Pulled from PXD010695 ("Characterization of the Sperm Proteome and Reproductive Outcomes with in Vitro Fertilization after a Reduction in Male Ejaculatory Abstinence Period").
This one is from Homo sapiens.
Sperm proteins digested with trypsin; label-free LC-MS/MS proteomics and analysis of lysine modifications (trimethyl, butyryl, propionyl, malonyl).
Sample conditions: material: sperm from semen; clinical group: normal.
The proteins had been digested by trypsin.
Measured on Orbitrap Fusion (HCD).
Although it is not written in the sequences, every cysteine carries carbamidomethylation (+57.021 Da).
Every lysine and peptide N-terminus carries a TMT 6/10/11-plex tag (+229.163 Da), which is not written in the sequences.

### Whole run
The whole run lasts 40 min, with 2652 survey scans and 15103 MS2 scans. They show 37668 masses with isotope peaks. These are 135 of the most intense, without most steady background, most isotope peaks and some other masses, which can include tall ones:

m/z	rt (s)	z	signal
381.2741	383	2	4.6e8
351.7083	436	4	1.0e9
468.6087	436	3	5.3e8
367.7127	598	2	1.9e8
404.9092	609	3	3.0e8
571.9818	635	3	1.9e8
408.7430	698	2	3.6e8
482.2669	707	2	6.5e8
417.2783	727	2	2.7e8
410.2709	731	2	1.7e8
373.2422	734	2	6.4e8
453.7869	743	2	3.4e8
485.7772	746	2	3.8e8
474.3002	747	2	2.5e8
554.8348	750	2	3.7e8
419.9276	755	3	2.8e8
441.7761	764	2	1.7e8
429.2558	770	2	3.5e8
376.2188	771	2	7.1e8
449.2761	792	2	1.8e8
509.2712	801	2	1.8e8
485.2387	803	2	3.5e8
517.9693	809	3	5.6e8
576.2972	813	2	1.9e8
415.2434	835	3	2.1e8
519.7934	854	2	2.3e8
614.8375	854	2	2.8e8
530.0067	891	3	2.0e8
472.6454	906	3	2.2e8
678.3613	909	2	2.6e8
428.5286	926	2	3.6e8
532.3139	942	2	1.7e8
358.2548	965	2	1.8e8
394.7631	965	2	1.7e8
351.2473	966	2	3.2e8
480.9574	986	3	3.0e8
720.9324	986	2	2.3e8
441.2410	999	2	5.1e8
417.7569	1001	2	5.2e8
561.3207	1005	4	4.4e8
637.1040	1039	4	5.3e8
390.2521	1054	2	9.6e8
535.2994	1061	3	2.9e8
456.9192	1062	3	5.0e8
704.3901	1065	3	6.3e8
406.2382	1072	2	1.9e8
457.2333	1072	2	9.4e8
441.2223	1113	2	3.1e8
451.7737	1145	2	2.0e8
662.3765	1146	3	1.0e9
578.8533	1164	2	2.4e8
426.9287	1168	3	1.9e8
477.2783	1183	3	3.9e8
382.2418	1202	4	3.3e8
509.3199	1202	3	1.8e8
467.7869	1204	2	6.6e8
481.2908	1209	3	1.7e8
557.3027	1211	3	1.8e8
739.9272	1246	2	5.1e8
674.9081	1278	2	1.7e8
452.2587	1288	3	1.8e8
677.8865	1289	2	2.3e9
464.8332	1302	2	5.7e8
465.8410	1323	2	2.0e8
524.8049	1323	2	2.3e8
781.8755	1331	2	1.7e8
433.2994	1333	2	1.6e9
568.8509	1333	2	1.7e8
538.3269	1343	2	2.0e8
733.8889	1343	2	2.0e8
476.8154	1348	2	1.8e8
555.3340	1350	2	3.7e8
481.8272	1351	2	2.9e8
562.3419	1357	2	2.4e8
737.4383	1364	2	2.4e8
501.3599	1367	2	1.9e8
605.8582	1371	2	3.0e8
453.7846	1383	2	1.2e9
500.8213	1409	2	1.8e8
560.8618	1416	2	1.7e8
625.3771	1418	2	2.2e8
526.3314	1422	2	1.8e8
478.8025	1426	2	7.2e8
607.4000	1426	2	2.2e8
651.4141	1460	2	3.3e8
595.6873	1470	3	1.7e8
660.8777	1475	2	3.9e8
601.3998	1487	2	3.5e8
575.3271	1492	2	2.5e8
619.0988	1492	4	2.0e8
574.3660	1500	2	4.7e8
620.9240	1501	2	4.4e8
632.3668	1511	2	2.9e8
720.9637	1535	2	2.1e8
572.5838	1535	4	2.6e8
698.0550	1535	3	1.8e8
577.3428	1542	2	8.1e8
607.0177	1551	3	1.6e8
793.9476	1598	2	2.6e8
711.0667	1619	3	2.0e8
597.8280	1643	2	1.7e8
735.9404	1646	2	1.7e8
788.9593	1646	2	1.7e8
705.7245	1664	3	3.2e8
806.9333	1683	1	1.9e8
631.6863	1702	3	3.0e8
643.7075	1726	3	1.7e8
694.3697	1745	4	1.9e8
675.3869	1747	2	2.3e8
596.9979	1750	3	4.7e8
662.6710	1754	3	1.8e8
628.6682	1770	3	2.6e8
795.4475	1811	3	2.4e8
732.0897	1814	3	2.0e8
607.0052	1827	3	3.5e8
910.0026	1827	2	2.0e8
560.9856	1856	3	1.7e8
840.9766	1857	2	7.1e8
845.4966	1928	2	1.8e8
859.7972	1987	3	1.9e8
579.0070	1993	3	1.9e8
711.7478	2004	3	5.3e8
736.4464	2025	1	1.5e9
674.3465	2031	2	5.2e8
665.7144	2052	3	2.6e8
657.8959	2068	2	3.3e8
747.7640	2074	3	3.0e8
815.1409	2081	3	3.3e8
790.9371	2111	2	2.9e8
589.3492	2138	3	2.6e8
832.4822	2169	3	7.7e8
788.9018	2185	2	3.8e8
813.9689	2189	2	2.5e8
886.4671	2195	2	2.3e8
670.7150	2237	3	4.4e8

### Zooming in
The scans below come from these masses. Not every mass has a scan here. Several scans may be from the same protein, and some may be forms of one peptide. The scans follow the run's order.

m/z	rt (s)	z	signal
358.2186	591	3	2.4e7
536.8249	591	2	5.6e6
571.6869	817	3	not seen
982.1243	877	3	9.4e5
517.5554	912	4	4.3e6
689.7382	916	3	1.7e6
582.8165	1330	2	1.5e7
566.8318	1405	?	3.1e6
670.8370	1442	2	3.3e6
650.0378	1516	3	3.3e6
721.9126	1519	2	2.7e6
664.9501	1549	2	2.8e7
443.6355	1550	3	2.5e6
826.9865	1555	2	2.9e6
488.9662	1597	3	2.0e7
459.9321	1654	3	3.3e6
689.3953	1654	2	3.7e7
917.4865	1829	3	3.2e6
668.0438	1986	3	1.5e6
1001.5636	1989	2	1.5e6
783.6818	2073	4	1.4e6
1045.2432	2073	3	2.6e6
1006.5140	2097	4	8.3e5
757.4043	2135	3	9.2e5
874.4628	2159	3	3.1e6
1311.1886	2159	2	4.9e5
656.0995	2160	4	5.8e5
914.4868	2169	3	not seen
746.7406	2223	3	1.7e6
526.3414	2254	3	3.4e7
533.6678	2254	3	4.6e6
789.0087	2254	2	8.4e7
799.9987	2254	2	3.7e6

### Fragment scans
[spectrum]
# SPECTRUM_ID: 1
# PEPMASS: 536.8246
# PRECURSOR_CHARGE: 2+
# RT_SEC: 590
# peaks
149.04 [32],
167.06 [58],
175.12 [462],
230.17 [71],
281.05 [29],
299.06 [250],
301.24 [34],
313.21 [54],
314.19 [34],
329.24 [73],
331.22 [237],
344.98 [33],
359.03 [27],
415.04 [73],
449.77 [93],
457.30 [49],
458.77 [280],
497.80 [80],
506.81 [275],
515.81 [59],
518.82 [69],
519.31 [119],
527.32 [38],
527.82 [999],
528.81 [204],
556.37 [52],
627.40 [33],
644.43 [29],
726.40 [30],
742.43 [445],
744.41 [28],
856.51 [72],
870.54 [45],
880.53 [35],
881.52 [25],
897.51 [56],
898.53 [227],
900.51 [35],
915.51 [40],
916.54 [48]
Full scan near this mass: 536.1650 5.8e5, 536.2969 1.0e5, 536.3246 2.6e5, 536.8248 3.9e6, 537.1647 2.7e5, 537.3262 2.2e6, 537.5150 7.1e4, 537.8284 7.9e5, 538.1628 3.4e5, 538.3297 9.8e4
Assignments: y(1) +R = 175.12 | y(2) +R = 331.22 | y(6) = 744.41 | b(1) +V = 329.24 | b(2) +Q = 457.30 | b(3) +V = 556.37 | b(4) +A = 627.40 | b(5) +D = 742.43 | b(6) +R = 898.53 | b(6)^2+ = 449.77 | y(2)-H2O = 313.21 | y(2)-NH3 = 314.19 | y(6)-H2O = 726.40 | b(6)-H2O = 880.53 | a(1) = 301.24 | a(6) = 870.54 | precursor-H2O^2+ = 527.82 | whole tag = 230.17
Top candidate: VQVADRR 99%

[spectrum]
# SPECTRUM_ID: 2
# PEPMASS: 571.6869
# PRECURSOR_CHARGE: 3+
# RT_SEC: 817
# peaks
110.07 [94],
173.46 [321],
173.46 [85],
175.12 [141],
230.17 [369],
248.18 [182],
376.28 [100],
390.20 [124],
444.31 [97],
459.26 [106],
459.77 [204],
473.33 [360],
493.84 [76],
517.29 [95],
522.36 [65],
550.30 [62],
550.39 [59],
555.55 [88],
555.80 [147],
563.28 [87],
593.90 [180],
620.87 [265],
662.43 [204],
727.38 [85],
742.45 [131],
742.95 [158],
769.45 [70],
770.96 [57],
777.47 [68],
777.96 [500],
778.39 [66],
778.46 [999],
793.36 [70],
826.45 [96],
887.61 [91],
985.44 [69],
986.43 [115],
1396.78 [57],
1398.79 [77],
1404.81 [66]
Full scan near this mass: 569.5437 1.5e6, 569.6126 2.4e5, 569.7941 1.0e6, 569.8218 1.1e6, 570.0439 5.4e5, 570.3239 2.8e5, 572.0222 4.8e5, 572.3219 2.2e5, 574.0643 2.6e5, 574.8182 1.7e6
Assignments: y(1) +K = 376.28 | y(2) +P = 473.33 | y(4) +GK = 887.61 | y(4)^2+ = 444.31 | y(5)^2+ +V = 493.84 | y(6)^2+ +L = 550.39 | y(7)^2+ +S = 593.90 | y(8)^2+ +H = 662.43 | b(1) +C = 390.20 | b(4) +HSL = 727.38 | b(5) +V = 826.45 | b(7)^2+ +GK = 620.87 | imm H = 110.07 | whole tag = 230.17
Top candidate: CHSLVGKPK 99%

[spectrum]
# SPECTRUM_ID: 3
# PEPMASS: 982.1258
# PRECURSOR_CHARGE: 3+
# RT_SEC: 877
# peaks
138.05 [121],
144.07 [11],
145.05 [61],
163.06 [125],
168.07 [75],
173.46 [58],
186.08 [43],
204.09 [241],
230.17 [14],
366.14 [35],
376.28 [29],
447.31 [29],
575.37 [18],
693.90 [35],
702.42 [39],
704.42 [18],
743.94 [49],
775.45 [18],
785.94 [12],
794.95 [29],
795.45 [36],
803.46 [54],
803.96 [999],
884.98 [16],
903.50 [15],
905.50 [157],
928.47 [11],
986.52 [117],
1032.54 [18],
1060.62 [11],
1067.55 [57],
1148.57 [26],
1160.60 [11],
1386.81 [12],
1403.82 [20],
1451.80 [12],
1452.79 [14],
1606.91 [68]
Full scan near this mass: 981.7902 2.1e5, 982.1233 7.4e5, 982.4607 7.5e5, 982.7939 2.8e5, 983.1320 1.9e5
Assignments: y(1) +K = 376.28 | y(2) +A = 447.31 | y(3) +Q = 575.37 | y(4) +E = 704.42 | y(5) +A = 775.45 | y(8) +ATL = 1060.62 | ox HexNAc fragment = 138.05 | ox HexNAc fragment = 144.07 | ox HexNAc-2H2O = 168.07 | ox HexNAc-H2O = 186.08 | ox HexNAc = 204.09 | ox HexHexNAc = 366.14 | Y0^2+ = 702.42 | Y1^2+ = 803.96 | Y2^2+ = 905.50 | Y3^2+ = 986.52 | Y4^2+ = 1067.55 | Y5^2+ = 1148.57 | Y0 = 1403.82 | Y1 = 1606.91 | whole tag = 230.17
Top candidate: N(HexNAc2Hex7)ATLAEQAK 90%

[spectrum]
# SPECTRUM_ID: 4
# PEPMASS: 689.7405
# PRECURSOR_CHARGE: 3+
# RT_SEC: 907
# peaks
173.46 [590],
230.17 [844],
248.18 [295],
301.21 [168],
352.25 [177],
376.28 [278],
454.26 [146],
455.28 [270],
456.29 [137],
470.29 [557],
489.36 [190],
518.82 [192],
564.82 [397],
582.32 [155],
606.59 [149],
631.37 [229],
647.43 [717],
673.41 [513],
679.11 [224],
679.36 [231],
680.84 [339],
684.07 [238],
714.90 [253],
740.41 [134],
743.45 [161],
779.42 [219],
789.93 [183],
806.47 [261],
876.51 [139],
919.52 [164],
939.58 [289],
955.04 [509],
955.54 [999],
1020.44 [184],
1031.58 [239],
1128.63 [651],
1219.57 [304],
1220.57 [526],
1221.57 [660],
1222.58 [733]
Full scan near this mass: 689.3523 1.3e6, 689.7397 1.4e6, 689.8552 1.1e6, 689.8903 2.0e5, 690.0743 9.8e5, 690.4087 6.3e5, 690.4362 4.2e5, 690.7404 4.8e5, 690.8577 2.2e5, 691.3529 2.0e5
Assignments: y(1) +K = 376.28 | y(2) +I = 489.36 | y(5) +GME = 806.47 | y(7) +PQ = 1031.58 | y(8) +P = 1128.63 | y(8)^2+ = 564.82 | y(9)^2+ +K = 743.45 | b(2) +SH = 454.26 | b(3) +Q = 582.32 | b(4) +K = 939.58 | b(4)^2+ = 470.29 | b(5)^2+ +P = 518.82 | b(7)^2+ +PQ = 631.37 | b(10)^2+ +GME = 789.93 | precursor-NH3^3+ = 684.07 | whole tag = 230.17
Top candidate: SHQKPPQGMEIK 99%

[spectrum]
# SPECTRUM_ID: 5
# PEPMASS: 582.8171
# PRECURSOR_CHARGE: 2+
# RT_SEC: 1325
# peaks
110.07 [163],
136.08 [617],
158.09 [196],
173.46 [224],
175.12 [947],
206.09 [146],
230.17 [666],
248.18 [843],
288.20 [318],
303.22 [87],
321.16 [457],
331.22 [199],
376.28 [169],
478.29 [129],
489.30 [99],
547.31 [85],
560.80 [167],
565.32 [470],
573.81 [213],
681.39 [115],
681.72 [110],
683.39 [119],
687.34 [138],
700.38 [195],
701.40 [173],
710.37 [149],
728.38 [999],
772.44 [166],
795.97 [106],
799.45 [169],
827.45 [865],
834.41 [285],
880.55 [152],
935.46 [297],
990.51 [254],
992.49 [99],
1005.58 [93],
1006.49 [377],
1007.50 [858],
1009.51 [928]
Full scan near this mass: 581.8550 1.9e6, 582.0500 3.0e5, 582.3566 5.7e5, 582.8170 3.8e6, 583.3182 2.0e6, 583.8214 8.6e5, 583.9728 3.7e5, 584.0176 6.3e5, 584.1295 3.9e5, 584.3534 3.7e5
Assignments: y(1) +R = 175.12 | y(5) = 687.34 | y(6) +F = 834.41 | b(1) +T = 331.22 | b(2) +F = 478.29 | b(3) +S = 565.32 | b(4) +Y = 728.38 | b(5) +V = 827.45 | b(6) +Y = 990.51 | y(1)-NH3 = 158.09 | y(2)-NH3 = 321.16 | b(3)-H2O = 547.31 | b(4)-H2O = 710.37 | a(1) = 303.22 | a(4) = 700.38 | a(5) = 799.45 | precursor-H2O^2+ = 573.81 | imm Y = 136.08 | whole tag = 230.17
Top candidate: TFSYVYR 99%

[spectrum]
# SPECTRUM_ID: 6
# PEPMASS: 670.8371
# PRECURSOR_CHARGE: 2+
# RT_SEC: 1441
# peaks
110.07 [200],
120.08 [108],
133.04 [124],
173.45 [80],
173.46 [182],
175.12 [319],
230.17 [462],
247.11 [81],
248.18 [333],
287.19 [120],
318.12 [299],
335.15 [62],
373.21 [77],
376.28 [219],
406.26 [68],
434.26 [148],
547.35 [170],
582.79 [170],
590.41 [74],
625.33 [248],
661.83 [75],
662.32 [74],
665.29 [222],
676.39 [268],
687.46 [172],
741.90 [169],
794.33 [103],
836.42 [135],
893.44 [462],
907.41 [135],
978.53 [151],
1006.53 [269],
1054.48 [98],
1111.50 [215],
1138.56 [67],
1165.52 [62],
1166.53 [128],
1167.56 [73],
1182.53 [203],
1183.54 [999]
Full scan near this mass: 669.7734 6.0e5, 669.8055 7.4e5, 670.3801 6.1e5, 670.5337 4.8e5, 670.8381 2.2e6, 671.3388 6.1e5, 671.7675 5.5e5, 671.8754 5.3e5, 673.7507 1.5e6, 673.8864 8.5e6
Assignments: y(1) +R = 175.12 | y(2) +C = 335.15 | y(5) +CGI = 665.29 | y(6) +E = 794.33 | y(7) +L = 907.41 | y(8) +F = 1054.48 | b(1) +G = 287.19 | b(2) +F = 434.26 | b(3) +L = 547.35 | b(4) +E = 676.39 | b(5) +C = 836.42 | b(6) +G = 893.44 | b(7) +I = 1006.53 | y(2)-NH3 = 318.12 | a(2) = 406.26 | a(7) = 978.53 | precursor-H2O^2+ = 661.83 | precursor-NH3^2+ = 662.32 | imm F = 120.08 | imm C(cam) = 133.04 | whole tag = 230.17
Top candidate: GFLECGICR 99%

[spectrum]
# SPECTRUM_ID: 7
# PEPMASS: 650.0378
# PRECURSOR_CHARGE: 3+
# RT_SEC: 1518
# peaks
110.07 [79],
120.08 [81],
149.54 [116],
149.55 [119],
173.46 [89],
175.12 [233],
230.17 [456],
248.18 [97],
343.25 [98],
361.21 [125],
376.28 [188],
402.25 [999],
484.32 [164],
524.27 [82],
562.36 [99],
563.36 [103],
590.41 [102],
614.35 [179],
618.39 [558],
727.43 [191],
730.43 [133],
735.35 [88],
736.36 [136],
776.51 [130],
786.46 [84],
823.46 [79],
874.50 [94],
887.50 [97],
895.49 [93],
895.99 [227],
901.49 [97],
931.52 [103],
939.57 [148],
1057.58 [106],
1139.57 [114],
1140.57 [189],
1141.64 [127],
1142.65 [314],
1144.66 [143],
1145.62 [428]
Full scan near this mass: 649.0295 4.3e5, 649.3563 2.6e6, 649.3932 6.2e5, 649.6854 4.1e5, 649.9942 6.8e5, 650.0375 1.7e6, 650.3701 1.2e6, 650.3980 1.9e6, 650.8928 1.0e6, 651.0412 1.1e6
Assignments: y(1) +R = 175.12 | y(4) +PVL = 484.32 | y(6)^2+ +YR = 402.25 | b(3) +QQQ = 614.35 | b(4) +L = 727.43 | b(5) +F = 874.50 | b(6) +G = 931.52 | b(8) +VD = 1145.62 | b(13)^2+ = 887.50 | y(6)-NH3 = 786.46 | y(7)-NH3 = 901.49 | y(9)-NH3 = 1057.58 | imm F = 120.08 | whole tag = 230.17
Top candidate: QQQLFGVDYRPVLR 99%

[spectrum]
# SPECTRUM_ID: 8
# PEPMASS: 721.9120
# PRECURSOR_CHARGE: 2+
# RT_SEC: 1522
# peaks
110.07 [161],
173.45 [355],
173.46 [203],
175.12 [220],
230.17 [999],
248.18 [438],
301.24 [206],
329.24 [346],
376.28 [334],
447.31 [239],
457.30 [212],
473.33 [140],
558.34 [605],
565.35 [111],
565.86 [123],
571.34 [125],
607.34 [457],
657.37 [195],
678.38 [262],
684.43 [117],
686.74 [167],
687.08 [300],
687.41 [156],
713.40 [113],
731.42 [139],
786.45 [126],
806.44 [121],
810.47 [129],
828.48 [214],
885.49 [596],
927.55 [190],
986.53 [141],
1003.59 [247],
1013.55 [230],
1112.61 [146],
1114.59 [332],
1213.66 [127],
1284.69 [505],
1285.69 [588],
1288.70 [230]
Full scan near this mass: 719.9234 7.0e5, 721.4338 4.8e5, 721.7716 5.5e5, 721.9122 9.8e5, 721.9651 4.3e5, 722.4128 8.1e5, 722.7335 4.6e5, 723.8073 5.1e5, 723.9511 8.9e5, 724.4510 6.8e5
Assignments: y(1) +R = 175.12 | y(5) = 558.34 | y(7) +LD = 786.45 | y(9) +AE = 986.53 | y(10) +Q = 1114.59 | b(1) +V = 329.24 | b(2) +Q = 457.30 | b(4) +AE = 657.37 | b(6) +LD = 885.49 | b(7) +Q = 1013.55 | b(8) +V = 1112.61 | a(1) = 301.24 | precursor-NH3^2+ = 713.40 | whole tag = 230.17
Top candidate: VQAELDQVVGR 99%

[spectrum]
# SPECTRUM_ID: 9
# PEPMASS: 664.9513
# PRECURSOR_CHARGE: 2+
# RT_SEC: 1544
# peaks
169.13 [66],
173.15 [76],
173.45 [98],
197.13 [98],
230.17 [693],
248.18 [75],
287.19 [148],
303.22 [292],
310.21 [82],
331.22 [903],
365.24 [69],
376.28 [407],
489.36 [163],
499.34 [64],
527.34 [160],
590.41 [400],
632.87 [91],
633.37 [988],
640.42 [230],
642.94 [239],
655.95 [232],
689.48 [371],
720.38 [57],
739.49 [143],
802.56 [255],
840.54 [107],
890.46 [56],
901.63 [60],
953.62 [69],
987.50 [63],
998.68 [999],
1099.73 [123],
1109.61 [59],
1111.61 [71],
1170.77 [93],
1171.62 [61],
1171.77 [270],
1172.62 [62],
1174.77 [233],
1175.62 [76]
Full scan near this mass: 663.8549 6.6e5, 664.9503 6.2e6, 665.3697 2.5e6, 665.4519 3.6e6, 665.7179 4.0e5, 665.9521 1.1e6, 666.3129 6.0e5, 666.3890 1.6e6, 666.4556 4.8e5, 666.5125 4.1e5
Assignments: y(1) +K = 376.28 | y(2) +L = 489.36 | y(3) +T = 590.41 | y(4) +V = 689.48 | y(5) +I = 802.56 | y(6) +V = 901.63 | y(7) +P = 998.68 | b(1) +T = 331.22 | b(3) +PV = 527.34 | b(4) +I = 640.42 | b(5) +V = 739.49 | b(6) +T = 840.54 | b(7) +L = 953.62 | a(1) = 303.22 | a(3) = 499.34 | precursor-H2O^2+ = 655.95 | internal PV-CO = 169.13 | internal PV = 197.13 | internal PVI = 310.21 | whole tag = 230.17
Top candidate: TPVIVTLK 99%

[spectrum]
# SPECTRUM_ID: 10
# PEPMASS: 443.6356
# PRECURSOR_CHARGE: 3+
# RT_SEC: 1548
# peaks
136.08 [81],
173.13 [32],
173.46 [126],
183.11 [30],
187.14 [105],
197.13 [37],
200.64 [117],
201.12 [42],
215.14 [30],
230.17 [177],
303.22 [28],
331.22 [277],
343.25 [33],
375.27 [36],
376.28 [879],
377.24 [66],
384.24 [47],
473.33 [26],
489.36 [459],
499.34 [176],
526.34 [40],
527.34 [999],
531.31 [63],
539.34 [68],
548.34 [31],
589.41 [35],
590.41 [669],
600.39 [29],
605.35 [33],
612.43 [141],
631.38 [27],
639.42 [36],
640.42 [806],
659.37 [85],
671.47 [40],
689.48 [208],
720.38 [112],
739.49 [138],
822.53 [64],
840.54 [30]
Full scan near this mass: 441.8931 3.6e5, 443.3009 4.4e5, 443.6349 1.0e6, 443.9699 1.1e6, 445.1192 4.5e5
The same neutral mass as scan 9, in a different charge state and at about the same time. Shared peaks include scan 9's b(3), b(4), b(5), b(6), y(1), y(2), y(3) and y(4).
Assignments: y(1) +K = 376.28 | y(2) +L = 489.36 | y(3) +T = 590.41 | y(4) +V = 689.48 | b(1) +T = 331.22 | b(3) +PV = 527.34 | b(4) +I = 640.42 | b(5) +V = 739.49 | b(6) +T = 840.54 | y(4)-H2O = 671.47 | b(6)-H2O = 822.53 | a(1) = 303.22 | a(3) = 499.34 | a(4) = 612.43 | internal VT-CO = 173.13 | internal VT-H2O = 183.11 | internal TL-CO = 187.14 | internal PV = 197.13 | internal VT = 201.12 | internal TL = 215.14 | whole tag = 230.17
Top candidate: TPVIVTLK 99%

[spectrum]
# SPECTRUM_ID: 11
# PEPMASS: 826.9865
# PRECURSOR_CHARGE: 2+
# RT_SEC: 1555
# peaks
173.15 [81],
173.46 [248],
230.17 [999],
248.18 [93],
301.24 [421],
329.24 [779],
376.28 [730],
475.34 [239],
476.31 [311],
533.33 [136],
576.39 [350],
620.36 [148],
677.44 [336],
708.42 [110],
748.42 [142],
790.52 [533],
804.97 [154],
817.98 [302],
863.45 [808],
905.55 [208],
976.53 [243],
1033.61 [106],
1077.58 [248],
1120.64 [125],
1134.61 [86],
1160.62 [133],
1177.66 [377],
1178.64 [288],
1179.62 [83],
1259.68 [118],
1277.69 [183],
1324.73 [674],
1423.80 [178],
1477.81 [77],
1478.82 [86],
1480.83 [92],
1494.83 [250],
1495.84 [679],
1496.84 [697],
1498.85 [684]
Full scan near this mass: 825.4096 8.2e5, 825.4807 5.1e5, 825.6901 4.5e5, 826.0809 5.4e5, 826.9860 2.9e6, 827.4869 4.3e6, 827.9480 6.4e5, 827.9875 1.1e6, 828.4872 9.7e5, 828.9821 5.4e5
Assignments: y(1) +K = 376.28 | y(2) +V = 475.34 | y(3) +T = 576.39 | y(4) +T = 677.44 | y(5) +L = 790.52 | y(6) +N(deam) = 905.55 | y(7) +Q = 1033.61 | y(8) +S = 1120.64 | y(9) +G = 1177.66 | y(10) +F = 1324.73 | b(1) +V = 329.24 | b(2) +F = 476.31 | b(3) +G = 533.33 | b(4) +S = 620.36 | b(5) +Q = 748.42 | b(6) +N(deam) = 863.45 | b(7) +L = 976.53 | b(8) +T = 1077.58 | b(10) +TV = 1277.69 | b(9)-H2O = 1160.62 | b(10)-H2O = 1259.68 | a(1) = 301.24 | precursor-H2O^2+ = 817.98 | whole tag = 230.17
Top candidate: VFGSQN(deam)LTTVK 99%

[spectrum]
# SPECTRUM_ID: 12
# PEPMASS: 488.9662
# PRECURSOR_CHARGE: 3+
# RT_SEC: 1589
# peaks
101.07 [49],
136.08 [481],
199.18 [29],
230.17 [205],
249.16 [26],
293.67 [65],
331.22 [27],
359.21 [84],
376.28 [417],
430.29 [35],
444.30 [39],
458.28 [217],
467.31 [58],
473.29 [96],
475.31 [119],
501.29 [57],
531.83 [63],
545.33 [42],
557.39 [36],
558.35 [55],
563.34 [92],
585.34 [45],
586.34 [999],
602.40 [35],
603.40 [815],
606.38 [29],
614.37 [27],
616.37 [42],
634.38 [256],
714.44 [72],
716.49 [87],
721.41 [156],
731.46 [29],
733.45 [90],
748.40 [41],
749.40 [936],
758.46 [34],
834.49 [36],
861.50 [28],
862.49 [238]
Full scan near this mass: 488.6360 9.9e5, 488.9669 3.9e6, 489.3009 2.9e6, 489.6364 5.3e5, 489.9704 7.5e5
Assignments: y(1) +K = 376.28 | y(3) +LN = 603.40 | y(4) +L = 716.49 | b(1) +E = 359.21 | b(2) +V = 458.28 | b(3) +Q = 586.34 | b(4) +Y = 749.40 | b(5) +L = 862.49 | y(2)-NH3 = 473.29 | y(7)-NH3^2+ = 545.33 | a(1) = 331.22 | a(2) = 430.29 | a(3) = 558.35 | a(4) = 721.41 | a(5) = 834.49 | imm Q = 101.07 | imm Y = 136.08 | whole tag = 230.17
Top candidate: EVQYLLNK 99%

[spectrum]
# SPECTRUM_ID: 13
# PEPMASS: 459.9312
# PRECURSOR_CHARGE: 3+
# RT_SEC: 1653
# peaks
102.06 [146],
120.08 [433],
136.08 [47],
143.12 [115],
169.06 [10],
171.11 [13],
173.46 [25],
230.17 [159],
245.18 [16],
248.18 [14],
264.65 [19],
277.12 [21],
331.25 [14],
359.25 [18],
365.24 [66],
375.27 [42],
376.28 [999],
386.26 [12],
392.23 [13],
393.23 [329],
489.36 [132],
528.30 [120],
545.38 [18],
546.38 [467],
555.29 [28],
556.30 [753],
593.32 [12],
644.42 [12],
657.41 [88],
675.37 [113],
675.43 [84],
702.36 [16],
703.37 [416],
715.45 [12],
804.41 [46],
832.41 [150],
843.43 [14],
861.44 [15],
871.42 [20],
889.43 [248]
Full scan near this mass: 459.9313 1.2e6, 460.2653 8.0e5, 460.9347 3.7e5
Assignments: y(1) +K = 376.28 | y(2) +I = 489.36 | y(2)^2+ = 245.18 | y(3) +G = 546.38 | y(4) +E = 675.43 | b(1) +Y = 393.23 | b(2) +Y = 556.30 | b(3) +F = 703.37 | b(4) +E = 832.41 | b(5) +G = 889.43 | y(1)-NH3 = 359.25 | y(4)-H2O = 657.41 | b(5)-H2O = 871.42 | a(1) = 365.24 | a(2) = 528.30 | a(3) = 675.37 | a(4) = 804.41 | a(5) = 861.44 | internal GI-CO = 143.12 | internal GI = 171.11 | internal FE = 277.12 | imm E = 102.06 | imm F = 120.08 | imm Y = 136.08 | whole tag = 230.17
Top candidate: YYFEGIK 99%

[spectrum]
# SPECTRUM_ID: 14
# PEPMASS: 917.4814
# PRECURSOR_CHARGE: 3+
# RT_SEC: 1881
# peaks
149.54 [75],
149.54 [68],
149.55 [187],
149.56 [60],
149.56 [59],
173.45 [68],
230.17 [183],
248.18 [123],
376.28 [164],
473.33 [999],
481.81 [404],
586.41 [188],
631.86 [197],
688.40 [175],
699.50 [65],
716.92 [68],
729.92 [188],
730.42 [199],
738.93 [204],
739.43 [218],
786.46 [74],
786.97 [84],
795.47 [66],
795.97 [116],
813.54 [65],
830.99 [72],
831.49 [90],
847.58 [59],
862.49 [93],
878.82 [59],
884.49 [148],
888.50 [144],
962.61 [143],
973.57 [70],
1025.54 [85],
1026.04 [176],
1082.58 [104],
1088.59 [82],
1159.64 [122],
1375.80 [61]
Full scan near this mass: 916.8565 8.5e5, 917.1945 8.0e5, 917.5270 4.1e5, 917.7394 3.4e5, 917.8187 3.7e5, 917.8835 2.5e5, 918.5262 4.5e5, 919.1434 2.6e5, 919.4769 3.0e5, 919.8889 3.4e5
Assignments: no ion series assigned
Top candidate: unidentified
Some peaks fit a peptide that may have been co-isolated: KFLDGNELTLADCNLLPK, charge 3, m/z 916.86; its peaks: y(1) = 376.28 | y(2) = 473.33 | y(3) = 586.41 | y(4) = 699.50 | y(5) = 813.54 | b(3) = 847.58 | b(4) = 962.61 | y(6) = 973.57 | y(7) = 1088.59 | y(8) = 1159.64 | b(8) = 1375.80

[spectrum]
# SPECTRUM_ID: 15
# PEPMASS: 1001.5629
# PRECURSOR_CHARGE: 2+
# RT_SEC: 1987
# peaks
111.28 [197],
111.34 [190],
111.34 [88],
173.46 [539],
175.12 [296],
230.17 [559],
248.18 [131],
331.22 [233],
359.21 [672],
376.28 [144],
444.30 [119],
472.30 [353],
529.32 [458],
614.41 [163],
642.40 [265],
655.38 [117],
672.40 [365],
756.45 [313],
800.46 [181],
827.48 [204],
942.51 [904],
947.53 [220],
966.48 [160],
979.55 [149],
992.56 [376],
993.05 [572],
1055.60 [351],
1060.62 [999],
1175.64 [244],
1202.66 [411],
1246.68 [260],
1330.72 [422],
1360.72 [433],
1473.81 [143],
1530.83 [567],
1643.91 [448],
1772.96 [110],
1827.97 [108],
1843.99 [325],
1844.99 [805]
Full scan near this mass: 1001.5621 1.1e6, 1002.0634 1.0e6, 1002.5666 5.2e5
Assignments: y(1) +R = 175.12 | y(6) = 672.40 | y(7) +Q = 800.46 | y(8) +F = 947.53 | y(9) +L = 1060.62 | y(10) +D = 1175.64 | y(11) +A = 1246.68 | y(12) +N = 1360.72 | y(13) +L = 1473.81 | y(14) +G = 1530.83 | y(15) +L = 1643.91 | b(1) +E = 359.21 | b(2) +L = 472.30 | b(3) +G = 529.32 | b(4) +L = 642.40 | b(5) +N = 756.45 | b(6) +A = 827.48 | b(7) +D = 942.51 | b(8) +L = 1055.60 | b(9) +F = 1202.66 | b(10) +Q = 1330.72 | y(6)-NH3 = 655.38 | a(1) = 331.22 | a(2) = 444.30 | a(4) = 614.41 | precursor-H2O^2+ = 992.56 | precursor-NH3^2+ = 993.05 | whole tag = 230.17
Top candidate: ELGLNADLFQPTSLVR 99%

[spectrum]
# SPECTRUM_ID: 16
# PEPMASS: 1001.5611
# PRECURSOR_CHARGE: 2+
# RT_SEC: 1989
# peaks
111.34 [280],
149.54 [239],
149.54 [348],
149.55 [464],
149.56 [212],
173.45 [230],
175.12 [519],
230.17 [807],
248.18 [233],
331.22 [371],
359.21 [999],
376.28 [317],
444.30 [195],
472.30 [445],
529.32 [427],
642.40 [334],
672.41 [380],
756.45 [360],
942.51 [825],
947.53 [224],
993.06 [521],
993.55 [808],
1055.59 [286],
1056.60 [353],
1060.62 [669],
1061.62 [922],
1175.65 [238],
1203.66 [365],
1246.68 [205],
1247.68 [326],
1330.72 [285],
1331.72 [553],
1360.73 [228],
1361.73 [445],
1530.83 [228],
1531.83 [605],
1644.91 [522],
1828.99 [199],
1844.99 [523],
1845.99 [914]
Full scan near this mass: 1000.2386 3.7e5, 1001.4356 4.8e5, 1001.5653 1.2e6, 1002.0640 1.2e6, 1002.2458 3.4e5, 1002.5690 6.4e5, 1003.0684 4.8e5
Same precursor as scan 15 and at about the same time. Shared peaks include that scan's y(1), y(6), y(8), y(9), y(10), y(11), y(12) and y(14).
Assignments: y(1) +R = 175.12 | y(6) = 672.41 | y(8) +FQ = 947.53 | y(9) +L = 1060.62 | y(10) +D = 1175.65 | y(11) +A = 1246.68 | y(12) +N = 1360.73 | y(14) +GL = 1530.83 | b(1) +E = 359.21 | b(2) +L = 472.30 | b(3) +G = 529.32 | b(4) +L = 642.40 | b(5) +N = 756.45 | b(7) +AD = 942.51 | b(8) +L = 1055.59 | b(10) +FQ = 1330.72 | a(1) = 331.22 | a(2) = 444.30 | whole tag = 230.17 | b(8) 13C = 1056.60
Top candidate: ELGLNADLFQPTSLVR 99%

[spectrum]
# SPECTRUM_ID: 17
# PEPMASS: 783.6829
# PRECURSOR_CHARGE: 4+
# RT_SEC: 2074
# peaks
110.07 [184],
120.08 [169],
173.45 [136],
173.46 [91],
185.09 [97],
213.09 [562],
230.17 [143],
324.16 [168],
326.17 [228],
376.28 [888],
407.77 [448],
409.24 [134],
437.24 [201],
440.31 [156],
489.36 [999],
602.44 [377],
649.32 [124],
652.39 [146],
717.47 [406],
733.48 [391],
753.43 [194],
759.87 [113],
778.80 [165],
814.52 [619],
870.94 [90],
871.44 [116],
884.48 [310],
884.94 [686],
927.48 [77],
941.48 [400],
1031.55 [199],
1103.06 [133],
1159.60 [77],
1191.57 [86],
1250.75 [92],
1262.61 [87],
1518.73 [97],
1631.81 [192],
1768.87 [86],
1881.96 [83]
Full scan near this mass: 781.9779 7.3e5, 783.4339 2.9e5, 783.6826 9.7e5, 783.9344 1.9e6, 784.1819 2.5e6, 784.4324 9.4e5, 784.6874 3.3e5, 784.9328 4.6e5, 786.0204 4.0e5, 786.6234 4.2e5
Assignments: y(1) +K = 376.28 | y(2) +L = 489.36 | y(3) +I = 602.44 | y(4) +D = 717.47 | y(5) +P = 814.52 | y(5)^2+ = 407.77 | y(9) = 1250.75 | b(2) +PL = 440.31 | b(4) +PD = 652.39 | b(5) +T = 753.43 | b(6) +M = 884.48 | b(7) +F = 1031.55 | b(8) +C = 1191.57 | b(9) +A = 1262.61 | b(11) +QQ = 1518.73 | b(12) +I = 1631.81 | b(13) +H = 1768.87 | b(13)^2+ = 884.94 | b(14) +I = 1881.96 | b(14)^2+ = 941.48 | b(17)^2+ +PPE = 1103.06 | b(18)^2+ +L = 1159.60 | internal PD-CO = 185.09 | internal PD = 213.09 | internal PPE = 324.16 | internal LPD = 326.17 | internal IPPE = 437.24 | internal PPELPD = 649.32 | imm H = 110.07 | imm F = 120.08 | whole tag = 230.17
Top candidate: PLPDTMFCAQQIHIPPELPDILK 99%

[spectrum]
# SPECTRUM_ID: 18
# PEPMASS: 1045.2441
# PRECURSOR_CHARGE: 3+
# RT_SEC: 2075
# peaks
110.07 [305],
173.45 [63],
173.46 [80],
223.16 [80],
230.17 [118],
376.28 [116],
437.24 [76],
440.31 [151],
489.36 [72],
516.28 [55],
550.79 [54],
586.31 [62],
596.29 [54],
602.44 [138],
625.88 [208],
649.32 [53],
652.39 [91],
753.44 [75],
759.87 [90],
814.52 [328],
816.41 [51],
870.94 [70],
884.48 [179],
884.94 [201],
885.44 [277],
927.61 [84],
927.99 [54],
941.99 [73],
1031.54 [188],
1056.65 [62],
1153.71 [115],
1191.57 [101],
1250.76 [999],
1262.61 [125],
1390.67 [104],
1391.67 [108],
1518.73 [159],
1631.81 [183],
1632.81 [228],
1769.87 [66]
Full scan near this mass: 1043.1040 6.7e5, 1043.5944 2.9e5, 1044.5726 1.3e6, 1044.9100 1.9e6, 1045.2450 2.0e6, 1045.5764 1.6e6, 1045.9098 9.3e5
Assignments: y(1) +K = 376.28 | y(2) +L = 489.36 | y(3) +I = 602.44 | y(5) +PD = 814.52 | y(6) +L = 927.61 | y(7) +E = 1056.65 | y(8) +P = 1153.71 | y(9) +P = 1250.76 | y(9)^2+ = 625.88 | b(2) +PL = 440.31 | b(4) +PD = 652.39 | b(5) +T = 753.44 | b(6) +M = 884.48 | b(7) +F = 1031.54 | b(8) +C = 1191.57 | b(9) +A = 1262.61 | b(10) +Q = 1390.67 | b(11) +Q = 1518.73 | b(12) +I = 1631.81 | b(13)^2+ +H = 884.94 | internal IPPE = 437.24 | internal PPELPD = 649.32 | imm H = 110.07 | whole tag = 230.17 | b(13)^2+ 13C = 885.44 | b(10) 13C = 1391.67 | b(12) 13C = 1632.81
Top candidate: PLPDTMFCAQQIHIPPELPDILK isolated at M+2 99%

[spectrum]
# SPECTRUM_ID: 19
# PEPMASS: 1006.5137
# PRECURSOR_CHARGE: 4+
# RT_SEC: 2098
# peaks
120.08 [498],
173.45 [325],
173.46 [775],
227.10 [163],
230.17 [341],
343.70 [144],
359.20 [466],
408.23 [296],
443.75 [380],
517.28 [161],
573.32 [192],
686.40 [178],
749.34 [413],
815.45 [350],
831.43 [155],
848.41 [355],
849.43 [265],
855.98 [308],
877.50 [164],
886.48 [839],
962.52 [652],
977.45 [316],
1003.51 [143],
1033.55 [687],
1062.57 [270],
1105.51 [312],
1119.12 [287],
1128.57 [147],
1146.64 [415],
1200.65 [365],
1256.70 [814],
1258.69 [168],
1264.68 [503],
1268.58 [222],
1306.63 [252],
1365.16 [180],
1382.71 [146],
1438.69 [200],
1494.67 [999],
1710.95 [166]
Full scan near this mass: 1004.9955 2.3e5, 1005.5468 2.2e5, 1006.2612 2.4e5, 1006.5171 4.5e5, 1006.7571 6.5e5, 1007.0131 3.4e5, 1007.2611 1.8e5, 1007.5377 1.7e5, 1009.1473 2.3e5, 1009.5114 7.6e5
Assignments: y(6) = 749.34 | y(7) +V = 848.41 | y(8) +E = 977.45 | y(9) +Q = 1105.51 | y(10) +Y = 1268.58 | y(12) +PE = 1494.67 | y(16)^2+ = 1128.57 | y(20)^2+ = 1365.16 | y(21)^2+ +F = 1438.69 | b(4) = 573.32 | b(5) +L = 686.40 | b(6) +E = 815.45 | b(7) +A = 886.48 | b(8) +F = 1033.55 | b(9) +I = 1146.64 | b(15)^2+ = 1062.57 | b(16)^2+ +L = 1119.12 | b(17)^2+ +Y = 1200.65 | b(18)^2+ +Q = 1264.68 | internal PE = 227.10 | internal FIF = 408.23 | imm F = 120.08 | whole tag = 230.17
Top candidate: AANSLEAFIFETQDKLYQPEYQEVSTEEQR isolated at M+1 99%

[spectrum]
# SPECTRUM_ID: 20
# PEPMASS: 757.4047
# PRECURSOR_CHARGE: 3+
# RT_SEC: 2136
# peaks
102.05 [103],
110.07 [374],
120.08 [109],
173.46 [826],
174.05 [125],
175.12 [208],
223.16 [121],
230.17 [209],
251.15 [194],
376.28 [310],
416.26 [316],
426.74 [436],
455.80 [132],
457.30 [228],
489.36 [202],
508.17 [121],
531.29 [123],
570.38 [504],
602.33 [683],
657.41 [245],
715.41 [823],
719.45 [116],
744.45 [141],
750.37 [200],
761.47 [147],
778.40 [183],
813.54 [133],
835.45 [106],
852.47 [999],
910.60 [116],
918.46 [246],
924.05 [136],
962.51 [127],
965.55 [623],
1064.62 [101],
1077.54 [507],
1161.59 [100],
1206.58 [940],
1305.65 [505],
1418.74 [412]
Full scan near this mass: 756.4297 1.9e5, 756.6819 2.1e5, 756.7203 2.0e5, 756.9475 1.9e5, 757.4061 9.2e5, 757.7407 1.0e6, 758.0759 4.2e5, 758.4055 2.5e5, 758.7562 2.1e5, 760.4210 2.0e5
Assignments: y(1) +R = 175.12 | y(3) +QL = 416.26 | y(4) +D = 531.29 | y(5) +A = 602.33 | y(6) +I = 715.41 | y(7) +H = 852.47 | y(7)^2+ = 426.74 | y(8) +I = 965.55 | y(9) +V = 1064.62 | b(2) +NL = 457.30 | b(3) +L = 570.38 | b(4) +S = 657.41 | b(5) +S = 744.45 | b(6) +W(diox) = 962.51 | b(7) +D = 1077.54 | b(8) +E = 1206.58 | b(9) +V = 1305.65 | b(10) +I = 1418.74 | b(11)^2+ +H = 778.40 | y(7)-NH3 = 835.45 | internal IH-CO = 223.16 | internal IH = 251.15 | internal SSW(diox)D = 508.17 | imm E = 102.05 | imm H = 110.07 | whole tag = 230.17
Top candidate: NLLSSW(diox)DEVIHIADQLR 90%

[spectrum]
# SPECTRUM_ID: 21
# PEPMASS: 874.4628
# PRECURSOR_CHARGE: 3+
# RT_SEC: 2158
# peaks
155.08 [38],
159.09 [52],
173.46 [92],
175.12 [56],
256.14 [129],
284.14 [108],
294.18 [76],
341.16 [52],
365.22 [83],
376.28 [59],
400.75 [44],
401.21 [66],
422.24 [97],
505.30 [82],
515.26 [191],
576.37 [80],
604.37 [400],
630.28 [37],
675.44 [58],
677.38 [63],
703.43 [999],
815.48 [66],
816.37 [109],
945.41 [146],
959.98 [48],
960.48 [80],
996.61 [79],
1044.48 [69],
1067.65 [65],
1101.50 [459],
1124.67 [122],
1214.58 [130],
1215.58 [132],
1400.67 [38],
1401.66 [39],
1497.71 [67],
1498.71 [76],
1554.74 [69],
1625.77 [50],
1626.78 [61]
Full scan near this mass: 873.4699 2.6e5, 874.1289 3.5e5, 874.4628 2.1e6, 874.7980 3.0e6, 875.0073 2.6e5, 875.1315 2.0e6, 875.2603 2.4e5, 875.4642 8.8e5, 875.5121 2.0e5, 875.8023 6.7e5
Assignments: y(1) +R = 175.12 | y(3) +PE = 401.21 | y(4) +N = 515.26 | y(5) +D = 630.28 | y(6) +W = 816.37 | y(7) +E = 945.41 | y(8) +V = 1044.48 | y(9) +G = 1101.50 | y(10) +L = 1214.58 | y(11) +W = 1400.67 | y(12) +P = 1497.71 | y(13) +G = 1554.74 | y(14) +A = 1625.77 | y(17)^2+ +PPV = 959.98 | b(3) +FAG = 505.30 | b(4) +V = 604.37 | b(5) +V = 703.43 | b(8) +PPV = 996.61 | b(9) +A = 1067.65 | b(10) +G = 1124.67 | a(4) = 576.37 | a(5) = 675.44 | internal GP = 155.08 | internal PW-CO = 256.14 | internal PW = 284.14 | internal VPP = 294.18 | internal GPW = 341.16 | internal PPVA = 365.22 | internal PPVAG = 422.24 | imm W = 159.09 | y(17)^2+ 13C = 960.48 | y(10) 13C = 1215.58 | y(11) 13C = 1401.66 | y(12) 13C = 1498.71 | y(14) 13C = 1626.78
Top candidate: FAGVVPPVAGPWLGVEWDNPER 99%

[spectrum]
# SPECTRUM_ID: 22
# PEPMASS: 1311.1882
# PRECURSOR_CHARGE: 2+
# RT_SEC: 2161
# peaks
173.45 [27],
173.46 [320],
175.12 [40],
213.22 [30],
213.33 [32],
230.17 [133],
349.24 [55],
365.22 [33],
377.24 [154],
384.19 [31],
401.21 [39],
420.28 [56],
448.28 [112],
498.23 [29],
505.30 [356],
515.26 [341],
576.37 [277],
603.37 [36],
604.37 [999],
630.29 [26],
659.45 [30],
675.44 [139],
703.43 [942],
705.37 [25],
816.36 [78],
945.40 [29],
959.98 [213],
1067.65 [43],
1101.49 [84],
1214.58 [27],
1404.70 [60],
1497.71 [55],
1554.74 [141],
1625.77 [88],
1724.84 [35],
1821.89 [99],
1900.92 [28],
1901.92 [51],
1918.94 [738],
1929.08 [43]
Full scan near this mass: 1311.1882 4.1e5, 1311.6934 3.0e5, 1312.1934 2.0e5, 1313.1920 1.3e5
Same neutral mass as scan 21, in a different charge state and at about the same time. Recurring here: scan 21's y(6), y(7), y(9), y(10), y(12), y(13), y(14) and y(17)^2+.
Assignments: y(1) +R = 175.12 | y(3) +PE = 401.21 | y(4) +N = 515.26 | y(5) +D = 630.29 | y(6) +W = 816.36 | y(7) +E = 945.40 | y(9) +GV = 1101.49 | y(10) +L = 1214.58 | y(12) +PW = 1497.71 | y(13) +G = 1554.74 | y(14) +A = 1625.77 | y(15) +V = 1724.84 | y(16) +P = 1821.89 | y(17) +P = 1918.94 | y(17)^2+ = 959.98 | b(1) +F = 377.24 | b(2) +A = 448.28 | b(3) +G = 505.30 | b(4) +V = 604.37 | b(5) +V = 703.43 | b(9) = 1067.65 | y(3)-NH3 = 384.19 | y(4)-NH3 = 498.23 | y(17)-NH3 = 1901.92 | a(1) = 349.24 | a(2) = 420.28 | a(4) = 576.37 | a(5) = 675.44 | internal PPVA = 365.22 | whole tag = 230.17
Top candidate: FAGVVPPVAGPWLGVEWDNPER 99%

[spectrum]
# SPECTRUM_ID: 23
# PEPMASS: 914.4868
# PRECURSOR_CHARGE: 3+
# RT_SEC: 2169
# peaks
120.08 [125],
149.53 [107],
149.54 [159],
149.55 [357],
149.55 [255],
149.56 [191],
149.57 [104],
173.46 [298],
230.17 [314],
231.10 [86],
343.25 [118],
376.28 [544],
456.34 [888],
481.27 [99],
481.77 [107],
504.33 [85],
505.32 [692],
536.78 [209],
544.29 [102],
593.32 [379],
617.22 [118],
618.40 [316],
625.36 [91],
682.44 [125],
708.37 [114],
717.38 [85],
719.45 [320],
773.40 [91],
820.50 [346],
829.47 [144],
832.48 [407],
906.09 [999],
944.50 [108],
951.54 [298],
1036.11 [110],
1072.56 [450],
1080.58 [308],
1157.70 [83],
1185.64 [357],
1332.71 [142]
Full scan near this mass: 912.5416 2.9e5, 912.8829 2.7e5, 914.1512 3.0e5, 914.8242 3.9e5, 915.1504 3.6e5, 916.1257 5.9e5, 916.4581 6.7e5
Assignments: y(1) +K = 376.28 | y(2) +E = 505.32 | y(3) +L = 618.40 | y(4) +T = 719.45 | y(5) +T = 820.50 | y(6) +M = 951.54 | y(7) +E = 1080.58 | b(1) +L = 343.25 | b(2) +I = 456.34 | b(4) +PE = 682.44 | b(5) +M(ox) = 829.47 | b(6) +D = 944.50 | b(7) +Q = 1072.56 | b(8) +I = 1185.64 | b(9) +F = 1332.71 | internal TE = 231.10 | internal PEM(ox)DQ = 617.22 | imm F = 120.08 | whole tag = 230.17
Top candidate: LIPEM(ox)DQIFTEVEMTTLEK 99%

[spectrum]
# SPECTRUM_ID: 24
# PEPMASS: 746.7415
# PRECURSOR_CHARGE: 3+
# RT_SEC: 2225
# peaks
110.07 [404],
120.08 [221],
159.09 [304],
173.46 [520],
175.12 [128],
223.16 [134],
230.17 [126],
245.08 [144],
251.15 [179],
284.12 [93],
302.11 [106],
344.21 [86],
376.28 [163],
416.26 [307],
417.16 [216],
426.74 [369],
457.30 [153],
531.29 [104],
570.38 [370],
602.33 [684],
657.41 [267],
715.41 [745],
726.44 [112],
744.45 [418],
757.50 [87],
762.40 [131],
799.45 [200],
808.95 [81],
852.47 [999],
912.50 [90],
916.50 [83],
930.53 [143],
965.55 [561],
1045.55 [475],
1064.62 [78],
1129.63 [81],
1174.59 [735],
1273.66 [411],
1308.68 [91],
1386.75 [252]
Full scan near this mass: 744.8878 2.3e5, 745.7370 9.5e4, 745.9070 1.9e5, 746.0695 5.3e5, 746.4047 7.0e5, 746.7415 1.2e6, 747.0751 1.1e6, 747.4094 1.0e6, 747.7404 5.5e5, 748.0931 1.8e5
Against scan 20, this peptide measures about 31.99 Da lighter. The peaks in common include scan 20's y(3), y(4), y(5), y(6), y(7), y(7)^2+, y(8) and y(9). Moved by the same mass: that scan's b(6) to 930.53, b(7) to 1045.55, b(8) to 1174.59, b(9) to 1273.66, b(10) to 1386.75.
Assignments: y(1) +R = 175.12 | y(3) +QL = 416.26 | y(4) +D = 531.29 | y(5) +A = 602.33 | y(6) +I = 715.41 | y(7) +H = 852.47 | y(7)^2+ = 426.74 | y(8) +I = 965.55 | y(9) +V = 1064.62 | y(11) +DE = 1308.68 | b(1) +N = 344.21 | b(2) +L = 457.30 | b(3) +L = 570.38 | b(4) +S = 657.41 | b(5) +S = 744.45 | b(6) +W = 930.53 | b(7) +D = 1045.55 | b(8) +E = 1174.59 | b(9) +V = 1273.66 | b(10) +I = 1386.75 | b(11)^2+ +H = 762.40 | b(5)-H2O = 726.44 | internal IH-CO = 223.16 | internal DE = 245.08 | internal IH = 251.15 | internal WD = 302.11 | imm H = 110.07 | imm W = 159.09 | whole tag = 230.17
Top candidate: NLLSSWDEVIHIADQLR 99%

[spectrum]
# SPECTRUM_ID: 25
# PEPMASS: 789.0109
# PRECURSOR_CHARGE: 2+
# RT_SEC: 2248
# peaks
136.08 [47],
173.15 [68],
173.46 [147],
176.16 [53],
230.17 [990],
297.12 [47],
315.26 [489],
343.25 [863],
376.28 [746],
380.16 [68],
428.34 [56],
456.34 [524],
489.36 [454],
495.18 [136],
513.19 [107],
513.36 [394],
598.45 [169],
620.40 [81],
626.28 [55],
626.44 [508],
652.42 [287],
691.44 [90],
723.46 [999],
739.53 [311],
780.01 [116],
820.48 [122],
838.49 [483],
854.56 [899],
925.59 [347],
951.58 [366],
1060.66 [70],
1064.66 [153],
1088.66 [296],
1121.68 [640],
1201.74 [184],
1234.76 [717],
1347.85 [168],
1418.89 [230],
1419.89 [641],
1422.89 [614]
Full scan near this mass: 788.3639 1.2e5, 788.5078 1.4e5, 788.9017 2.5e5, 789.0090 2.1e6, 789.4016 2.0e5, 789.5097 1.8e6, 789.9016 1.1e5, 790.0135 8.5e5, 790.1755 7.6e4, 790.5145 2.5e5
Assignments: y(1) +K = 376.28 | y(2) +L = 489.36 | y(3) +Y = 652.42 | y(4) +A = 723.46 | y(5) +D = 838.49 | y(6) +L = 951.58 | y(7) +L = 1064.66 | y(8) +G = 1121.68 | y(9) +L = 1234.76 | b(1) +I = 343.25 | b(2) +L = 456.34 | b(3) +G = 513.36 | b(4) +L = 626.44 | b(5) +L = 739.53 | b(6) +D = 854.56 | b(7) +A = 925.59 | b(8) +Y = 1088.66 | b(9) +L = 1201.74 | y(5)-H2O = 820.48 | a(1) = 315.26 | a(2) = 428.34 | a(4) = 598.45 | a(8) = 1060.66 | precursor-H2O^2+ = 780.01 | imm Y = 136.08 | whole tag = 230.17
Top candidate: ILGLLDAYLK 99%

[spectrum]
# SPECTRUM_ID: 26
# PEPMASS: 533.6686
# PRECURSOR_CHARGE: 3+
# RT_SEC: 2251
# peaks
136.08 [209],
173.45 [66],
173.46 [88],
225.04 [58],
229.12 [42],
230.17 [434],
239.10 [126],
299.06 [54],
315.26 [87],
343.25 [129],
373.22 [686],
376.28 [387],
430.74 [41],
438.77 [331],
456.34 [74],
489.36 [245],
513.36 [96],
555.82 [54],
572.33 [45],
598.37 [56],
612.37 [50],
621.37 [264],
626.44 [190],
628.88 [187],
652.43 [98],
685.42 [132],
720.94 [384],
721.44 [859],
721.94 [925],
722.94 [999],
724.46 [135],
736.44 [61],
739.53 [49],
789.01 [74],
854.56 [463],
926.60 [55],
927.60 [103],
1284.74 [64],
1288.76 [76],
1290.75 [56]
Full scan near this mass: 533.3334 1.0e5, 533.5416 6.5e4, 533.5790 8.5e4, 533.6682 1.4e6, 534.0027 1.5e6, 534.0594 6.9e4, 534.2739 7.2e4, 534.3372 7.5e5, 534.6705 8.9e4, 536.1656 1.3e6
Assignments: no ion series assigned
Top candidate: no reliable match

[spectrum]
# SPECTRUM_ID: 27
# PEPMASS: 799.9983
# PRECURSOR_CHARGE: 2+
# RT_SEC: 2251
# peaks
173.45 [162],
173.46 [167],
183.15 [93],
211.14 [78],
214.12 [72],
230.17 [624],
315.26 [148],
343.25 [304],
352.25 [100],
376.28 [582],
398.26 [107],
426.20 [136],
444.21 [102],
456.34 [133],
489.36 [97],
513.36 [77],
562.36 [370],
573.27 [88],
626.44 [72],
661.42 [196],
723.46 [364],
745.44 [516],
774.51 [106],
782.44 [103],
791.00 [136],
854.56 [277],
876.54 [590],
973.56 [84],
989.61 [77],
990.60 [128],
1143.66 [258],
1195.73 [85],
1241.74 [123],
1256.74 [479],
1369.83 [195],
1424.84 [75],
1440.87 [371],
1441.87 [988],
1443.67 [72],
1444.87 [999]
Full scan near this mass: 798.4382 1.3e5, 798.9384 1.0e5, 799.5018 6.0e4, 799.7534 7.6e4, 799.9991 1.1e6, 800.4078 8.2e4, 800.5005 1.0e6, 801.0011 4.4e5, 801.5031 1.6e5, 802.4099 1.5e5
Against scan 25, this peptide measures about 21.97 Da heavier. The peaks in common include that scan's b(1), b(2), b(3), b(4), y(1), y(2) and y(4). Shifted by that mass: scan 25's b(6) to 876.54, y(8) to 1143.66, y(9) to 1256.74.
Assignments: y(1) +K = 376.28 | y(2) +L = 489.36 | y(4) +AY = 723.46 | y(8) = 1143.66 | y(9) +L = 1256.74 | b(1) +I = 343.25 | b(2) +L = 456.34 | b(3) +G = 513.36 | b(4) +L = 626.44 | b(6) +LD(na) = 876.54 | a(1) = 315.26 | whole tag = 230.17
Top candidate: ILGLLDAYLK and a sodium ion in place of a proton (+21.982 Da), position not fixed by the fragments 90%

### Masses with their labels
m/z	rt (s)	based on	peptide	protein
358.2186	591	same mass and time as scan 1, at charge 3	VQVADRR	PGM3
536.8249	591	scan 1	VQVADRR	PGM3
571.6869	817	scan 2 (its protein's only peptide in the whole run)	CHSLVGKPK	CASP6 (rests on one peptide)
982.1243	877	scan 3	N(HexNAc2Hex7)ATLAEQAK	HYOU1
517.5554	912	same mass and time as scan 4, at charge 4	SHQKPPQGMEIK	PGM3
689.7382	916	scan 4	SHQKPPQGMEIK	PGM3
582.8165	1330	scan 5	TFSYVYR	ROPN1L
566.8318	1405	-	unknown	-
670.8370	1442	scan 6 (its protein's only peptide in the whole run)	GFLECGICR	ITGB2 (rests on one peptide)
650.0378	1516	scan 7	QQQLFGVDYRPVLR	HECTD3
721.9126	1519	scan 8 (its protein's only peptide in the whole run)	VQAELDQVVGR	CYP1B1 (rests on one peptide)
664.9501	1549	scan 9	TPVIVTLK	HYOU1
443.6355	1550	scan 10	TPVIVTLK	HYOU1
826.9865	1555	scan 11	VFGSQN(deam)LTTVK	HYOU1
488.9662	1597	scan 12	EVQYLLNK	HYOU1
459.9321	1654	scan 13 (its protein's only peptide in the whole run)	YYFEGIK	AHSA1 (rests on one peptide)
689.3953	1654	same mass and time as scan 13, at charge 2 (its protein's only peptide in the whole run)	YYFEGIK	AHSA1 (rests on one peptide)
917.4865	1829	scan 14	unknown	-
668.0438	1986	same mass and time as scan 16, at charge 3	ELGLNADLFQPTSLVR	HECTD3
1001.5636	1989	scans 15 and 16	ELGLNADLFQPTSLVR	HECTD3
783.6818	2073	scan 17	PLPDTMFCAQQIHIPPELPDILK	ROPN1L
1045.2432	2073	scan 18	PLPDTMFCAQQIHIPPELPDILK isolated at M+2	ROPN1L
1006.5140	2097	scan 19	AANSLEAFIFETQDKLYQPEYQEVSTEEQR isolated at M+1	HYOU1
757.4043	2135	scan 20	NLLSSW(diox)DEVIHIADQLR	TBCE
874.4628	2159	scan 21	FAGVVPPVAGPWLGVEWDNPER	TBCE
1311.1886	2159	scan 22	FAGVVPPVAGPWLGVEWDNPER	TBCE
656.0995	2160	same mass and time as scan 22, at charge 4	FAGVVPPVAGPWLGVEWDNPER	TBCE
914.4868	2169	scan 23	LIPEM(ox)DQIFTEVEMTTLEK	HYOU1
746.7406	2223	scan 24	NLLSSWDEVIHIADQLR	TBCE
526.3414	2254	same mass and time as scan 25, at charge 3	ILGLLDAYLK	EEF1G
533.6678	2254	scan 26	unknown	-
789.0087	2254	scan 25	ILGLLDAYLK	EEF1G
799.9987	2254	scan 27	ILGLLDAYLK, carrying a sodium ion in place of a proton (+21.982 Da) at an undetermined site	EEF1G

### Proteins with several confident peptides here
- Scans 1 and 4: 2 peptides of Phosphoacetylglucosamine mutase (PGM3, O95394). These scans cover residues 256-267 and 454-460 of its 542 residues.
- Scans 3, 9, 10, 11, 12, 19 and 23: 6 peptides of Hypoxia up-regulated protein 1 (HYOU1, Q9Y4L1). These scans cover residues 68-75, 510-520, 739-768, 841-859, 869-877 and 901-908 of its 999 residues.
- Scans 5, 17 and 18: 2 peptides of Ropporin-1-like protein (ROPN1L, Q96C74). These scans cover residues 2-24 and 167-173 of its 230 residues.
- Scans 7, 15 and 16: 2 peptides of E3 ubiquitin-protein ligase HECTD3 (HECTD3, Q5T447). These scans cover residues 164-177 and 377-392 of its 861 residues.
- Scans 20, 21, 22 and 24: 2 peptides of Tubulin-specific chaperone E (TBCE, Q15813). These scans cover residues 25-46 and 163-179 of its 527 residues.